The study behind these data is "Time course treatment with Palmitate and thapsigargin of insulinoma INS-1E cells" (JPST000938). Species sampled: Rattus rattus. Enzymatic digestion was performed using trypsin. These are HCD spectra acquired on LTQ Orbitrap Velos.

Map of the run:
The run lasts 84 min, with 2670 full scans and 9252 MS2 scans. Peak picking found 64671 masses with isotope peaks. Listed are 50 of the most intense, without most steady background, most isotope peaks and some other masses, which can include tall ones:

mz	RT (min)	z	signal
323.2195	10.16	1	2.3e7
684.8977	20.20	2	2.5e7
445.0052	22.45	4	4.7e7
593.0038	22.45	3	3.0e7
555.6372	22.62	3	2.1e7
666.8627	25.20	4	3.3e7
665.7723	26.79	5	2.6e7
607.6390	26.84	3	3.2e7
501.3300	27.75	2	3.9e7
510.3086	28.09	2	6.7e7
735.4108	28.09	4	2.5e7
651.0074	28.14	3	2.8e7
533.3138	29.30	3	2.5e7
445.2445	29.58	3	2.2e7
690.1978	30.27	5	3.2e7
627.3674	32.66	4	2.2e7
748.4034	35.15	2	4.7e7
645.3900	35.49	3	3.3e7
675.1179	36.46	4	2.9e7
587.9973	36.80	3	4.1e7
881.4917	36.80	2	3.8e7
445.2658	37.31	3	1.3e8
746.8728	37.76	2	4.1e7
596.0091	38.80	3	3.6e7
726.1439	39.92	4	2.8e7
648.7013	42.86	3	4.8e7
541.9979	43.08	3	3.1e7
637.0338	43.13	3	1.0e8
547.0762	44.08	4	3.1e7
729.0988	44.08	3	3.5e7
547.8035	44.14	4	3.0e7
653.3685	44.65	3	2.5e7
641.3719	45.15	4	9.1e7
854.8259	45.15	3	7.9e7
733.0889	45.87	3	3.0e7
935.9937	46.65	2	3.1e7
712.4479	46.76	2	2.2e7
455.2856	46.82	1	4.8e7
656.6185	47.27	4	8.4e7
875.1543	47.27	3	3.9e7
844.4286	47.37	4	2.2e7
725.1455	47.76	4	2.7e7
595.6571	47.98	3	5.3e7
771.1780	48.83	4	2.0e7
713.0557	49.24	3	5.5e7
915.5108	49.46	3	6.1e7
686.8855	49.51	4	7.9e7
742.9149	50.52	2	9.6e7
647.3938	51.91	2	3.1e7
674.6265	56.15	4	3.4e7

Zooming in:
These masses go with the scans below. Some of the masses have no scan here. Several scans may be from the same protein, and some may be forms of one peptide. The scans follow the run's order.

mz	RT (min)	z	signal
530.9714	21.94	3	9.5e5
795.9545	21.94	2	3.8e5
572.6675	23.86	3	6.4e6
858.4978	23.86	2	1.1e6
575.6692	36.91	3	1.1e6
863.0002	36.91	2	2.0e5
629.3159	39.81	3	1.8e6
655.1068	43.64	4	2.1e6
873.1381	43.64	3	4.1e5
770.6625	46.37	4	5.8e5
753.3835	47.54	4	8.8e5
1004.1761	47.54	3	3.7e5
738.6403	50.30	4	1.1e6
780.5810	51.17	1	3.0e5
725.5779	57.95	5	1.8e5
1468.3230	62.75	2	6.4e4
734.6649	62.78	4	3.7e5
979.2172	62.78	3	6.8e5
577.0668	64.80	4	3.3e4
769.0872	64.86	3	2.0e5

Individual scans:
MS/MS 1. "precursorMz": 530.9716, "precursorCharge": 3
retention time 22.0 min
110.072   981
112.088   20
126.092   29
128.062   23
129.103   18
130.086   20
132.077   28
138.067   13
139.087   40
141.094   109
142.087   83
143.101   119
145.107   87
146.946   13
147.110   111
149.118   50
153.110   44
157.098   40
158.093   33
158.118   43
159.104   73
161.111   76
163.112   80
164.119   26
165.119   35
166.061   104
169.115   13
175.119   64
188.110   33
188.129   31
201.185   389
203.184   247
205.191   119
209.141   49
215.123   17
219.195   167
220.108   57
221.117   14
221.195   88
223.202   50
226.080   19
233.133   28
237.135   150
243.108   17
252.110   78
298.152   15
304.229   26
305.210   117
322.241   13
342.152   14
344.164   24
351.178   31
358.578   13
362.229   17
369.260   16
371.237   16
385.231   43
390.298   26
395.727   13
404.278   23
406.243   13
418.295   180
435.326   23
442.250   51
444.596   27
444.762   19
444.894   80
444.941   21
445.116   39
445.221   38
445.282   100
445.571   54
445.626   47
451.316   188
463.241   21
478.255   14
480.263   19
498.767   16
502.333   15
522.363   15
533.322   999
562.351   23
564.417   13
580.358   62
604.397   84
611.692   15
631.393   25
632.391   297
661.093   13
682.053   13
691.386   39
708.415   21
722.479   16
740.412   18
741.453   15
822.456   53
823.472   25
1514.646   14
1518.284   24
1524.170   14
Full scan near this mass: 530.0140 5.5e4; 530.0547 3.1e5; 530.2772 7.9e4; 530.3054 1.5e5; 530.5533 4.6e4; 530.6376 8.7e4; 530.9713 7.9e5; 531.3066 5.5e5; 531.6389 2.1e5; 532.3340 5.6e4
Assigned peaks: 110.072 Imm-H, 209.141 VH-CO internal, 237.135 VH internal, 243.108 NQ internal, 252.110 HN internal, 305.210 tag ion, 351.178 VHN internal, 385.231 b4++, 390.298 a1, 418.295 b1, 442.250 b5++, 451.316 y1, 480.263 y5++, 533.322 b2, 562.351 y2-H2O, 580.358 y2, 604.397 a3, 632.391 b3, 691.386 y3-NH3, 708.415 y3, 822.456 y4, 823.472 y4 isotope
Candidate: [iTRAQ8plex]-LDVHNQEK[iTRAQ8plex] (very high)
Protein: Farnesyl pyrophosphate synthase (Fdps, P05369, Rattus norvegicus)

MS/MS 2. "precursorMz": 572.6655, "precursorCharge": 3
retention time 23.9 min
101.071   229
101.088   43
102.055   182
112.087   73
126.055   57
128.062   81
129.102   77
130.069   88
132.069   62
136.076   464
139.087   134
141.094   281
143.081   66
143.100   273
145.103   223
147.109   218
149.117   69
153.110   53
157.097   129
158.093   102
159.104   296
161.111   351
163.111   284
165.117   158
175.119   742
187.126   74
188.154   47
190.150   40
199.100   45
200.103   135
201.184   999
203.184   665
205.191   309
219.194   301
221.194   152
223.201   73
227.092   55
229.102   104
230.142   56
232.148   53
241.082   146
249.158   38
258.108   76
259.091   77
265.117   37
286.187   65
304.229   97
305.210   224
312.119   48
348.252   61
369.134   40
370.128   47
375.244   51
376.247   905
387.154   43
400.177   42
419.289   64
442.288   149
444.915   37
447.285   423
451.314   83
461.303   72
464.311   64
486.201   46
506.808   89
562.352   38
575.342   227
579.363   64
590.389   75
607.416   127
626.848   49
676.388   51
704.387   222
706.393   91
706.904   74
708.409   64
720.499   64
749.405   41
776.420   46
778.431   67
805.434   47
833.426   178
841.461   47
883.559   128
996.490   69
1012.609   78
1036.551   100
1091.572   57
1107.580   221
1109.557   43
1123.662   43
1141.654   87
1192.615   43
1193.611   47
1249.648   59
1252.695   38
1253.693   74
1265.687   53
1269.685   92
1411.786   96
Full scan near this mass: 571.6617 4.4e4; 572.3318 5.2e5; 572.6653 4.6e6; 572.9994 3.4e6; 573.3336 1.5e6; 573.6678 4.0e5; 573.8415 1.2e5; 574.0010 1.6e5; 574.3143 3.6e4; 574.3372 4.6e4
Assigned peaks: 101.071 Imm-Q, 102.055 Imm-E, 112.087 Imm-R-NH3, 136.076 Imm-Y, 158.093 y1-NH3, 175.119 y1, 305.210 tag ion, 348.252 a1, 369.134 QEE-H2O internal, 376.247 b1, 387.154 QEE internal, 419.289 a2, 442.288 y4++, 447.285 b2, 506.808 y5++, 575.342 b3, 590.389 y2-NH3, 607.416 y2, 626.848 y7-NH3++, 676.388 a4, 704.387 b4, 720.499 y3, 805.434 a5, 833.426 b5, 883.559 y4, 996.490 b6, 1012.609 y5, 1091.572 b7-H2O, 1109.557 b7, 1141.654 y6, 1252.695 y7-NH3, 1269.685 y7
Candidate: [iTRAQ8plex]-AAQEEYIK[iTRAQ8plex]R (very high)
Protein: Fructose-bisphosphate aldolase A (Aldoa, P05065, Rattus norvegicus)

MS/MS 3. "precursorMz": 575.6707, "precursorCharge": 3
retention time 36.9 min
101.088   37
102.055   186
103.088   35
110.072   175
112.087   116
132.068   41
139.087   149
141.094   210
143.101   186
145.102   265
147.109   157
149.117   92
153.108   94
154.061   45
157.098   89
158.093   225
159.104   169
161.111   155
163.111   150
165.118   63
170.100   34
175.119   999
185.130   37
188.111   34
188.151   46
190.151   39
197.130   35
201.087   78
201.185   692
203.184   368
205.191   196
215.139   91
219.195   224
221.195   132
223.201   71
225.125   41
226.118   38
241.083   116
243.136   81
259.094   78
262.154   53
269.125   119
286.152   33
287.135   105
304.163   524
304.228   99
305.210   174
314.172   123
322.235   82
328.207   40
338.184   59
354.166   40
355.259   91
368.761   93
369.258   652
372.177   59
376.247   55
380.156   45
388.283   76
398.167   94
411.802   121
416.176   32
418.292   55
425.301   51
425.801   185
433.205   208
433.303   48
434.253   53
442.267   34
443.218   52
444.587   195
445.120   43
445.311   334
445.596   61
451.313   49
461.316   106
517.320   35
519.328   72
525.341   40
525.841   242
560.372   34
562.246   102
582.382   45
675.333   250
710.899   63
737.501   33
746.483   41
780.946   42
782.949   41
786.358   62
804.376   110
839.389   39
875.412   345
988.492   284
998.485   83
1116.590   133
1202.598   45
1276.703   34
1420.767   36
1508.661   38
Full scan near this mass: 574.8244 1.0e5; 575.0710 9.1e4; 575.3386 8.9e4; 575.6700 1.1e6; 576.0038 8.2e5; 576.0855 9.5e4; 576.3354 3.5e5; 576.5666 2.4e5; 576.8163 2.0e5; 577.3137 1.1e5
Assigned peaks: 102.055 Imm-E, 112.087 Imm-R-NH3, 158.093 y1-NH3, 175.119 y1, 286.152 y2-H2O, 287.135 y2-NH3, 304.163 y2, 305.210 tag ion, 314.172 IAE internal, 354.166 ELE-H2O internal, 369.258 b1++, 372.177 ELE internal, 416.176 y3-NH3, 425.801 b2++, 433.205 y3, 443.218 AELE internal, 461.316 b3++, 517.320 b4-NH3++, 525.841 b4++, 562.246 y4, 582.382 b5++, 675.333 y5, 737.501 b1, 786.358 y6-H2O, 804.376 y6, 875.412 y7, 988.492 y8
Candidate: [iTRAQ8plex]-K[iTRAQ8plex]IAELEEER (very high)
Protein: Microtubule-associated protein 1B (Map1b, P15205, Rattus norvegicus)

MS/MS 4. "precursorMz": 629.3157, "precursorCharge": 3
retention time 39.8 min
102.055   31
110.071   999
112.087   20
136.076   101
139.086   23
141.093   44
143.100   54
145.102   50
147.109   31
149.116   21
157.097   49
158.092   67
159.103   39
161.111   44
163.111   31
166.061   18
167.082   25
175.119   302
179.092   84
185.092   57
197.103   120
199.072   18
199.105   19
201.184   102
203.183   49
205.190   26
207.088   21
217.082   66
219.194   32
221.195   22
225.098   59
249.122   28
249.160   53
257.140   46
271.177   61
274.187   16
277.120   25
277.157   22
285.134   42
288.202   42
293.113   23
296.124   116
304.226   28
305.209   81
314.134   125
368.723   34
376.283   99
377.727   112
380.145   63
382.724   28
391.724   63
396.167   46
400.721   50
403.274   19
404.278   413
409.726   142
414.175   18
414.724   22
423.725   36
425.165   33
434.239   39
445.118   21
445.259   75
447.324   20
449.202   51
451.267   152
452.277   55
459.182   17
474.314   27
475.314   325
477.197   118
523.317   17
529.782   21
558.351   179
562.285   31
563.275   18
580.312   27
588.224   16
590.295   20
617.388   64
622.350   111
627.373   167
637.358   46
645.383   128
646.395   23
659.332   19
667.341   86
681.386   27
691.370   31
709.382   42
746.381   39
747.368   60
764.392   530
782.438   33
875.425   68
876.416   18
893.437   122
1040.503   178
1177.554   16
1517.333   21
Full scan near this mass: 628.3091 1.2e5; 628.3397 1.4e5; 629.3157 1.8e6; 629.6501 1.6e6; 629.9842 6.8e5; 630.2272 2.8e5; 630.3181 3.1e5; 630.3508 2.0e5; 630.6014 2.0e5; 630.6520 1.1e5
Assigned peaks: 102.055 Imm-E, 110.071 Imm-H, 112.087 Imm-R-NH3, 136.076 Imm-Y, 157.097 PS-CO internal, 158.092 y1-NH3, 167.082 PS-H2O internal, 175.119 y1, 185.092 PS internal, 197.103 SH-CO internal, 199.072 SE-H2O internal, 207.088 SH-H2O internal, 217.082 SE internal, 225.098 SH internal, 249.122 FE-CO internal, 249.160 YI-CO internal, 257.140 HF-CO internal, 271.177 y2-NH3, 277.120 FE internal, 277.157 YI internal, 285.134 HF internal, 288.202 y2, 293.113 EY internal, 296.124 EPS-H2O internal, 305.209 tag ion, 314.134 EPS internal, 376.283 a1, 380.145 SEY internal, 396.167 HFE-H2O internal, 404.278 b1, 414.175 HFE internal, 414.724 b5-H2O++, 423.725 b5++, 434.239 y3-NH3, 447.324 a2, 451.267 y3, 452.277 y3 isotope, 475.314 b2, 477.197 PSEY internal, 558.351 b3-CH4SO, 562.285 y4-H2O, 563.275 y4-NH3, 580.312 y4, 622.350 b3, 645.383 b4-CH4SO, 646.395 b4-CH4SO isotope, 667.341 y5, 681.386 a4, 691.370 b4-H2O, 709.382 b4, 746.381 y6-H2O, 747.368 y6-NH3, 764.392 y6, 782.438 b5-CH4SO, 875.425 y7-H2O, 876.416 y7-NH3, 893.437 y7, 1040.503 y8, 1177.554 y9
Candidate: [iTRAQ8plex]-VAM[Oxidation]SHFEPSEYIR (very high)
Protein: Aconitate hydratase, mitochondrial (Aco2, Q9ER34, Rattus norvegicus)

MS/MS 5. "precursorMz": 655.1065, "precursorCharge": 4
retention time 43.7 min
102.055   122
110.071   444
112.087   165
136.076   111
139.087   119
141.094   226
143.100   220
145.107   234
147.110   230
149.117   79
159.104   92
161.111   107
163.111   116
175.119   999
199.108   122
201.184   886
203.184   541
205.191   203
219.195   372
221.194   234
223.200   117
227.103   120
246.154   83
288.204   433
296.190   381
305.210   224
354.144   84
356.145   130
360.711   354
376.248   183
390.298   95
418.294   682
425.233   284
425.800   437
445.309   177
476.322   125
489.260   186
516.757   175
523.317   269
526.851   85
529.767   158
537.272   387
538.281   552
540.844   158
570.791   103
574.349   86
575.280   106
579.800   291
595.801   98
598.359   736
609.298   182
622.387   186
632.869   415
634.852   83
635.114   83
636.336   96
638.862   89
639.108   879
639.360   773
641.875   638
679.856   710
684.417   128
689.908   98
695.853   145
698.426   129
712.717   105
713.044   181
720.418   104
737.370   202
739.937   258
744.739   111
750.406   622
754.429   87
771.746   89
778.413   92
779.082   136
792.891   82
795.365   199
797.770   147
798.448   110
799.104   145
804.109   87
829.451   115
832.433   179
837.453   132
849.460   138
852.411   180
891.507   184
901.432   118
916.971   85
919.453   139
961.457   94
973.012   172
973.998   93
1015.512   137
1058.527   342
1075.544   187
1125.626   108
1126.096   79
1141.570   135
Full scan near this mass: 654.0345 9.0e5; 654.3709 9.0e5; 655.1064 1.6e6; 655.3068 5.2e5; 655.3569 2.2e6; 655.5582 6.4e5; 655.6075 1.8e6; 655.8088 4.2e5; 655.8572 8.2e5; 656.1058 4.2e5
Assigned peaks: 102.055 Imm-E, 112.087 Imm-R-NH3, 175.119 y1, 296.190 y4++, 305.210 tag ion, 356.145 PEE internal, 360.711 y5++, 390.298 a1, 418.294 b1, 425.233 y6++, 425.800 b2++, 476.322 b3++, 529.767 y8-NH3++, 538.281 y8++, 540.844 b4++, 574.349 y4-NH3, 598.359 b5++, 632.869 b6-H2O++, 639.108 precursor-CH4SO++++, 639.360 precursor-CH4SO++++ isotope, 641.875 b6++, 689.908 b7-NH3++, 698.426 b7++, 720.418 y5, 832.433 y6-NH3, 849.460 y6, 961.457 y7-NH3, 1058.527 y8-NH3, 1075.544 y8
Candidate: [iTRAQ8plex]-LK[iTRAQ8plex]TEDSLM[Oxidation]PEEEFLRR (very high)
Protein: Splicing factor 3A subunit 1 (Sf3a1, D3ZQM0, Rattus norvegicus)

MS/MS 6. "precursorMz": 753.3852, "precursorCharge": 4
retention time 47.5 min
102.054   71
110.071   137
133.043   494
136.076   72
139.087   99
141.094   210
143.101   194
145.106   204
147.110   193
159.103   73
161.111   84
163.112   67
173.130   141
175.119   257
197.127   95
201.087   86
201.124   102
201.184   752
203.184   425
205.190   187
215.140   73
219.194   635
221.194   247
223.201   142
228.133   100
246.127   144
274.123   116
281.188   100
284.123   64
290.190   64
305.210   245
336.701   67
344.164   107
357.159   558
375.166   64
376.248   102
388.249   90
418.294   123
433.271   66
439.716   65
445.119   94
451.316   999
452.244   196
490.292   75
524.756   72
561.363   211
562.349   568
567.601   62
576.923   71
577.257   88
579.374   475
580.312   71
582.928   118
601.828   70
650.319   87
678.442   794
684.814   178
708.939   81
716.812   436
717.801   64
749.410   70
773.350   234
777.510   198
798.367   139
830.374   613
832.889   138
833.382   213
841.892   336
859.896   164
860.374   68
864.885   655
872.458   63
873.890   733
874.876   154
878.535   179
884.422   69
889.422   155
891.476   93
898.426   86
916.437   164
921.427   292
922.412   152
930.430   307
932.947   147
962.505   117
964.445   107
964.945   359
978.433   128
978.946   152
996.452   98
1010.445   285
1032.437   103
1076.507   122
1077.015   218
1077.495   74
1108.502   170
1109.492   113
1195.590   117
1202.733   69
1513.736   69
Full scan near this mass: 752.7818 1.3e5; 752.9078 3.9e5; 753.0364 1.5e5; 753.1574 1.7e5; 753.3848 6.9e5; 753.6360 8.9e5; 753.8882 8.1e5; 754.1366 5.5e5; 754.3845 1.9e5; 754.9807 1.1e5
Assigned peaks: 102.054 Imm-E, 133.043 Imm-C(cam), 290.190 y2++, 305.210 tag ion, 357.159 C[Carbamidomethyl]LT-H2O internal, 375.166 C[Carbamidomethyl]LT internal, 451.316 y1, 452.244 b1, 561.363 y2-H2O, 562.349 y2-NH3, 579.374 y2, 678.442 y3, 716.812 b9++, 773.350 b10++, 777.510 y4, 830.374 b11++, 864.885 b12-H2O++, 873.890 b12++, 921.427 b13-H2O++, 930.430 b13++, 1010.445 b14++, 1032.437 b6, 1108.502 b16-H2O++
Candidate: [iTRAQ8plex]-M[Oxidation]GFC[Carbamidomethyl]TDREDINSLC[Carbamidomethyl]LTVVQK[iTRAQ8plex] (very high)
Protein: Hydroxymethylglutaryl-CoA synthase, cytoplasmic (Hmgcs1, P17425, Rattus norvegicus)

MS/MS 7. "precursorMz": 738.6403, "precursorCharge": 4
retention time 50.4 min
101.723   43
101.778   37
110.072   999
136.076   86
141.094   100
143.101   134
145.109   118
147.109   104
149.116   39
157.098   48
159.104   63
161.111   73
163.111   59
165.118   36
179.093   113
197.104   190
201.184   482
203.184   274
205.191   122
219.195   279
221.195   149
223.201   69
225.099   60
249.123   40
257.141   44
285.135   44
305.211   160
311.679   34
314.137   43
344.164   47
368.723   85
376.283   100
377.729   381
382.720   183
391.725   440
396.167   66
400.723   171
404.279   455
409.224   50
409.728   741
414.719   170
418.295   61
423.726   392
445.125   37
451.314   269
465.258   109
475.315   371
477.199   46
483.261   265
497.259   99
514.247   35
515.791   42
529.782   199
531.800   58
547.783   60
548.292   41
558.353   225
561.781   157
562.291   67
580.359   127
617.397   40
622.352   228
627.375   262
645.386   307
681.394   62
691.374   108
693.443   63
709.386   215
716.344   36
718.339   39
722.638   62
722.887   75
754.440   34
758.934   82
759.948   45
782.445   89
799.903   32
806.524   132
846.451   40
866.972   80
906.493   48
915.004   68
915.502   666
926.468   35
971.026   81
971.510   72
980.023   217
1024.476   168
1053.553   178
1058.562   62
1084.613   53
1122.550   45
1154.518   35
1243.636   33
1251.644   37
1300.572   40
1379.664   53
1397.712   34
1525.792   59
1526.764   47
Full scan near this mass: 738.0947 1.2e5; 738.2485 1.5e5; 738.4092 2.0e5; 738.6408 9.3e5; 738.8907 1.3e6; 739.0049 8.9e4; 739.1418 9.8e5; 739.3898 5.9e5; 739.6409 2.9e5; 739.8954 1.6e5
Against scan 4, this peptide measures about 1065.61 Da heavier. Shared peaks include scan 4's b1, b2, b3, b4 and b5++.
Assigned peaks: 110.072 Imm-H, 136.076 Imm-Y, 197.104 SH-CO internal, 225.099 SH internal, 257.141 HF-CO internal, 285.135 HF internal, 305.211 tag ion, 314.137 EPS internal, 376.283 a1, 404.279 b1, 414.719 b5-H2O++, 423.726 b5++, 451.314 y1, 475.315 b2, 477.199 PSEY internal, 497.259 b6++, 558.353 b3-CH4SO, 561.781 b7++, 562.291 EYIR internal, 580.359 y2, 622.352 b3, 645.386 b4-CH4SO, 681.394 a4, 691.374 b4-H2O, 693.443 y3, 709.386 b4, 718.339 b10++, 722.638 precursor-CH4SO++++, 722.887 precursor-CH4SO++++ isotope, 758.934 y9++, 782.445 b5-CH4SO, 806.524 y4, 846.451 b5, 866.972 y11++, 906.493 y12-H2O++, 915.502 y12++, 971.026 y13-H2O++, 971.510 y13-NH3++, 980.023 y13++, 1053.553 y14++, 1058.562 b7-CH4SO, 1084.613 y6, 1122.550 b7
Candidate: [iTRAQ8plex]-VAM[Oxidation]SHFEPSEYIRYDLLEK[iTRAQ8plex] (very high)
Protein: Aconitate hydratase, mitochondrial (Aco2, Q9ER34, Rattus norvegicus)

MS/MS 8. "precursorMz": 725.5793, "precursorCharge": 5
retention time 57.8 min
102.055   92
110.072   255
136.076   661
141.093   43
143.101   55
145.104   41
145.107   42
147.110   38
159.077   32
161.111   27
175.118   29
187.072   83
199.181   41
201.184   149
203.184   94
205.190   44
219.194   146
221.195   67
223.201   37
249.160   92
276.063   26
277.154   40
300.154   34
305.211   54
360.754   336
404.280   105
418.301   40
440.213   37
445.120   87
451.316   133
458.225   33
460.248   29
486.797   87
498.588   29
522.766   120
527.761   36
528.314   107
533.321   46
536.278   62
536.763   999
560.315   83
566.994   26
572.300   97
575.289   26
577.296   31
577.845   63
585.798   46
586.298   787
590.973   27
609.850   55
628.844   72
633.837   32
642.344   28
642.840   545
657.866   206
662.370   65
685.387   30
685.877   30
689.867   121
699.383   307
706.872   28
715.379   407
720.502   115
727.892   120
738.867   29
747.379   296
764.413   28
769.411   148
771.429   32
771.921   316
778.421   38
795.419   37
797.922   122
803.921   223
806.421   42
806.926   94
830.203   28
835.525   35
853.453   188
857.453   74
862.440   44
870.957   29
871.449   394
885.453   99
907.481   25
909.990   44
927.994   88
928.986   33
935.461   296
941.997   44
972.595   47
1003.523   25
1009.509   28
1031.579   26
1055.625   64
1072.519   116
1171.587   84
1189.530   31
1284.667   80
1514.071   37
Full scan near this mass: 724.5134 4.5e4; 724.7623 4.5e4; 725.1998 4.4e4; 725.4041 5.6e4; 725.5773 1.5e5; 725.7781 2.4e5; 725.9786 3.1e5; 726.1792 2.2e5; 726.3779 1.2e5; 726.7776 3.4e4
Assigned peaks: 102.055 Imm-E, 110.072 Imm-H, 136.076 Imm-Y, 159.077 GT internal, 187.072 GE internal, 249.160 LY-CO internal, 276.063 DC[Carbamidomethyl] internal, 277.154 LY internal, 300.154 GEL internal, 305.211 tag ion, 360.754 y3++, 404.280 b1, 451.316 y1, 460.248 y8+++, 486.797 y5++, 498.588 y9+++, 527.761 b7-H2O++, 528.314 y6-CH4SO++, 533.321 b2, 536.278 y10+++, 536.763 b7++, 560.315 y6++, 577.296 b8-H2O++, 577.845 y7-CH4SO++, 586.298 b8++, 609.850 y7++, 633.837 b9-H2O++, 642.840 b9++, 657.866 y8-CH4SO++, 662.370 b3, 689.867 y8++, 699.383 b10++, 715.379 y9-CH4SO++, 720.502 y3, 727.892 b11++, 738.867 y9-NH3++, 747.379 y9++, 769.411 b12-H2O++, 771.921 y10-CH4SO++, 778.421 b12++, 797.922 b13-H2O++, 803.921 y10++, 806.421 b5, 806.926 b13++, 835.525 y4, 853.453 y11-CH4SO++, 862.440 b14-H2O++, 871.449 b14++, 885.453 y11++, 909.990 y12-CH4SO++, 927.994 b15++, 935.461 b6, 941.997 y12++, 972.595 y5, 1055.625 y6-CH4SO, 1072.519 b7, 1171.587 b8, 1284.667 b9
Candidate: [iTRAQ8plex]-VEESGEHVILGTGELYLDC[Carbamidomethyl]VM[Oxidation]HDLRK[iTRAQ8plex] (very high)
Protein: 116 kDa U5 small nuclear ribonucleoprotein component (Eftud2, F1LM66, Rattus norvegicus)

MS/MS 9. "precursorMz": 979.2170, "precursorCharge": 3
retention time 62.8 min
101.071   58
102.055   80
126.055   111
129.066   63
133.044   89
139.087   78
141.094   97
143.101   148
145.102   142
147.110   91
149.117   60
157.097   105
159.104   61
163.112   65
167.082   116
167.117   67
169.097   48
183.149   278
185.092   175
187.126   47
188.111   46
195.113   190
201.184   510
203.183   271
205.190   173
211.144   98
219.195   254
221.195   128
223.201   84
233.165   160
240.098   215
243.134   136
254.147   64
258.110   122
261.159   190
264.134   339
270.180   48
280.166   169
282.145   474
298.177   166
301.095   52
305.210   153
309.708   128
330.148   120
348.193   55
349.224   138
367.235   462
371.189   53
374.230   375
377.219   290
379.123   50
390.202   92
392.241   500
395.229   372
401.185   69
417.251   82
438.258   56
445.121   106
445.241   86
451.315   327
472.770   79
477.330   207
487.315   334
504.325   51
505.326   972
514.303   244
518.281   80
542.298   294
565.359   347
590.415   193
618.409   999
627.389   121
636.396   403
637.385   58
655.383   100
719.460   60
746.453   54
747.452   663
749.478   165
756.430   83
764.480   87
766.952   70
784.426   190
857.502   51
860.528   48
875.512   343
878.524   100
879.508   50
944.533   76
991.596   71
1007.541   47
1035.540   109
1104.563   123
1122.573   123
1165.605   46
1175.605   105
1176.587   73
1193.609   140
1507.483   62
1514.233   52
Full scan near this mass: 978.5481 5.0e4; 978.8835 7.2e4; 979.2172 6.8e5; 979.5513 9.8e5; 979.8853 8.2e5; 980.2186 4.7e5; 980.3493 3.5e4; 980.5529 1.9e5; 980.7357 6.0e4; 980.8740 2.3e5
Assigned peaks: 101.071 Imm-Q, 102.055 Imm-E, 133.044 Imm-C(cam), 264.134 PPS-H2O internal, 280.166 PSI-H2O internal, 282.145 PPS internal, 298.177 PSI internal, 305.210 tag ion, 348.193 SIF internal, 371.189 IEQ internal, 390.202 FLE internal, 392.241 b1, 395.229 LPPS internal, 445.241 PSIF internal, 451.315 y1, 477.330 a2, 487.315 b2-H2O, 505.326 b2, 542.298 PPSIF internal, 565.359 y2, 590.415 a3, 618.409 b3, 636.396 y3, 655.383 PPSIFL internal, 719.460 a4, 747.452 b4, 749.478 y4, 766.952 y11++, 857.502 b5-H2O, 875.512 b5, 878.524 y5, 991.596 y6, 1007.541 a6, 1035.540 b6, 1104.563 b7-H2O, 1122.573 b7, 1165.605 a8, 1175.605 b8-H2O, 1176.587 b8-NH3, 1193.609 b8
Candidate: [iTRAQ8plex]-SLIEQC[Carbamidomethyl]SAPLPPSIFLELANK[iTRAQ8plex] (very high)
Protein: Farnesyl pyrophosphate synthase (Fdps, P05369, Rattus norvegicus)

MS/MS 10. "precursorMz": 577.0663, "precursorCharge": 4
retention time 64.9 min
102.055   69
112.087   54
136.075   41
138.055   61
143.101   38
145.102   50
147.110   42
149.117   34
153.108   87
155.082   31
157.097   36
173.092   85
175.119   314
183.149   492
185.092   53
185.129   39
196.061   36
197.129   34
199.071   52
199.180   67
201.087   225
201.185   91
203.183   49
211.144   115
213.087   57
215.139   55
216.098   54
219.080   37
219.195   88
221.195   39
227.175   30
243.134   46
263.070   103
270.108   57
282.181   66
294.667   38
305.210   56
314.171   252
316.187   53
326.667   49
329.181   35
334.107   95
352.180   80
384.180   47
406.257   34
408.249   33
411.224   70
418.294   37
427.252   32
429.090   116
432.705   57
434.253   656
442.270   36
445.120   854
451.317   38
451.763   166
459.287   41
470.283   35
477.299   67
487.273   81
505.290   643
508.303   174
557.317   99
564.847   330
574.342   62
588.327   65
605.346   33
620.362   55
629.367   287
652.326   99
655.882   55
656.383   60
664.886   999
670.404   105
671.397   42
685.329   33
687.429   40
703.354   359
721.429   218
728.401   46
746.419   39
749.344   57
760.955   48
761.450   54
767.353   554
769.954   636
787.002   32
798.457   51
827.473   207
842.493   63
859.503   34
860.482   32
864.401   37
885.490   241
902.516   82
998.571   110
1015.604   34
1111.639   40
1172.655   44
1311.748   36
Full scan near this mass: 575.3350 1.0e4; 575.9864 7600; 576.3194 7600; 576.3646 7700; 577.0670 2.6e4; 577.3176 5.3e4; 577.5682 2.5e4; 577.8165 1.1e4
Assigned peaks: 102.055 Imm-E, 112.087 Imm-R-NH3, 157.097 GV internal, 173.092 AE-CO internal, 175.119 y1, 183.149 PI-CO internal, 185.092 DP-CO internal, 185.129 IA internal, 199.180 LL-CO internal, 201.087 AE internal, 211.144 PI internal, 213.087 DP internal, 215.139 EL-CO internal, 216.098 SQ internal, 219.080 AM[Oxidation] internal, 227.175 LL internal, 243.134 EL internal, 263.070 M[Oxidation]D internal, 282.181 PIA internal, 305.210 tag ion, 314.171 IAE internal, 329.181 LSQ internal, 334.107 AM[Oxidation]D internal, 406.257 a1, 408.249 y7++, 411.224 PIAE internal, 427.252 IAEL internal, 434.253 b1, 442.270 LLSQ internal, 451.763 y8++, 470.283 y4-NH3, 477.299 a2, 505.290 b2, 508.303 y9++, 557.317 y5-NH3, 564.847 y10++, 574.342 y5, 588.327 b3-CH4SO, 620.362 y11-H2O++, 629.367 y11++, 652.326 b3, 655.882 y12-H2O++, 656.383 y12-NH3++, 664.886 y12++, 670.404 y6-NH3, 671.397 y6-NH3 isotope, 687.429 y6, 703.354 b4-CH4SO, 721.429 y13++, 749.344 b4-H2O, 760.955 y14-H2O++, 761.450 y14-NH3++, 767.353 b4, 769.954 y14++, 798.457 y7-NH3, 827.473 y15++, 864.401 b5, 885.490 y8-NH3, 902.516 y8, 998.571 y9-NH3, 1015.604 y9, 1311.748 y12-NH3
Candidate: [iTRAQ8plex]-EAM[Oxidation]DPIAELLSQLSGVRR (very high)
Protein: E3 ubiquitin-protein ligase KCMF1 (Kcmf1, A0A0G2JX46, Rattus norvegicus)

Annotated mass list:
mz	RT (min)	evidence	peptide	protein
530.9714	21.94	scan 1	[iTRAQ8plex]-LDVHNQEK[iTRAQ8plex]	Fdps
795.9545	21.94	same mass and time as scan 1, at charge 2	[iTRAQ8plex]-LDVHNQEK[iTRAQ8plex]	Fdps
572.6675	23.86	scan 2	[iTRAQ8plex]-AAQEEYIK[iTRAQ8plex]R	Aldoa
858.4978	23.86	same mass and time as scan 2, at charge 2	[iTRAQ8plex]-AAQEEYIK[iTRAQ8plex]R	Aldoa
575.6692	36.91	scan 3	[iTRAQ8plex]-K[iTRAQ8plex]IAELEEER	Map1b
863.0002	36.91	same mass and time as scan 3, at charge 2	[iTRAQ8plex]-K[iTRAQ8plex]IAELEEER	Map1b
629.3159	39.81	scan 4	[iTRAQ8plex]-VAM[Oxidation]SHFEPSEYIR	Aco2
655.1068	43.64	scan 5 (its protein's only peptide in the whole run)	[iTRAQ8plex]-LK[iTRAQ8plex]TEDSLM[Oxidation]PEEEFLRR	Sf3a1 (rests on one peptide)
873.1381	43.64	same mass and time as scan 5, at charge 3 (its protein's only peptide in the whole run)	[iTRAQ8plex]-LK[iTRAQ8plex]TEDSLM[Oxidation]PEEEFLRR	Sf3a1 (rests on one peptide)
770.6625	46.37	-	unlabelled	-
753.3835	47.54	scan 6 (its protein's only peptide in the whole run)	[iTRAQ8plex]-M[Oxidation]GFC[Carbamidomethyl]TDREDINSLC[Carbamidomethyl]LTVVQK[iTRAQ8plex]	Hmgcs1 (rests on one peptide)
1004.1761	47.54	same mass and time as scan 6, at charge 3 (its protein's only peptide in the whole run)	[iTRAQ8plex]-M[Oxidation]GFC[Carbamidomethyl]TDREDINSLC[Carbamidomethyl]LTVVQK[iTRAQ8plex]	Hmgcs1 (rests on one peptide)
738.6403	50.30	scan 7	[iTRAQ8plex]-VAM[Oxidation]SHFEPSEYIRYDLLEK[iTRAQ8plex]	Aco2
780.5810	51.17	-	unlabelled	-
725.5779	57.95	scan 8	[iTRAQ8plex]-VEESGEHVILGTGELYLDC[Carbamidomethyl]VM[Oxidation]HDLRK[iTRAQ8plex]	Eftud2
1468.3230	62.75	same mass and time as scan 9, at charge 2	[iTRAQ8plex]-SLIEQC[Carbamidomethyl]SAPLPPSIFLELANK[iTRAQ8plex]	Fdps
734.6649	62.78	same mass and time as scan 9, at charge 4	[iTRAQ8plex]-SLIEQC[Carbamidomethyl]SAPLPPSIFLELANK[iTRAQ8plex]	Fdps
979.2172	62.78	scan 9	[iTRAQ8plex]-SLIEQC[Carbamidomethyl]SAPLPPSIFLELANK[iTRAQ8plex]	Fdps
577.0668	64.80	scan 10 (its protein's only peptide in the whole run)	[iTRAQ8plex]-EAM[Oxidation]DPIAELLSQLSGVRR	Kcmf1 (rests on one peptide)
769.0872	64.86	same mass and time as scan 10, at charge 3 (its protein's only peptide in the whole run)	[iTRAQ8plex]-EAM[Oxidation]DPIAELLSQLSGVRR	Kcmf1 (rests on one peptide)

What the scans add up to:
- Scans 1 and 9: 2 peptides of Farnesyl pyrophosphate synthase (Fdps, P05369, Rattus norvegicus). These scans cover residues 7-14 and 327-347 of its 353 residues.
- Scans 4 and 7: 2 peptides of Aconitate hydratase, mitochondrial (Aco2, Q9ER34, Rattus norvegicus). These scans cover residues 32-50 of its 780 residues.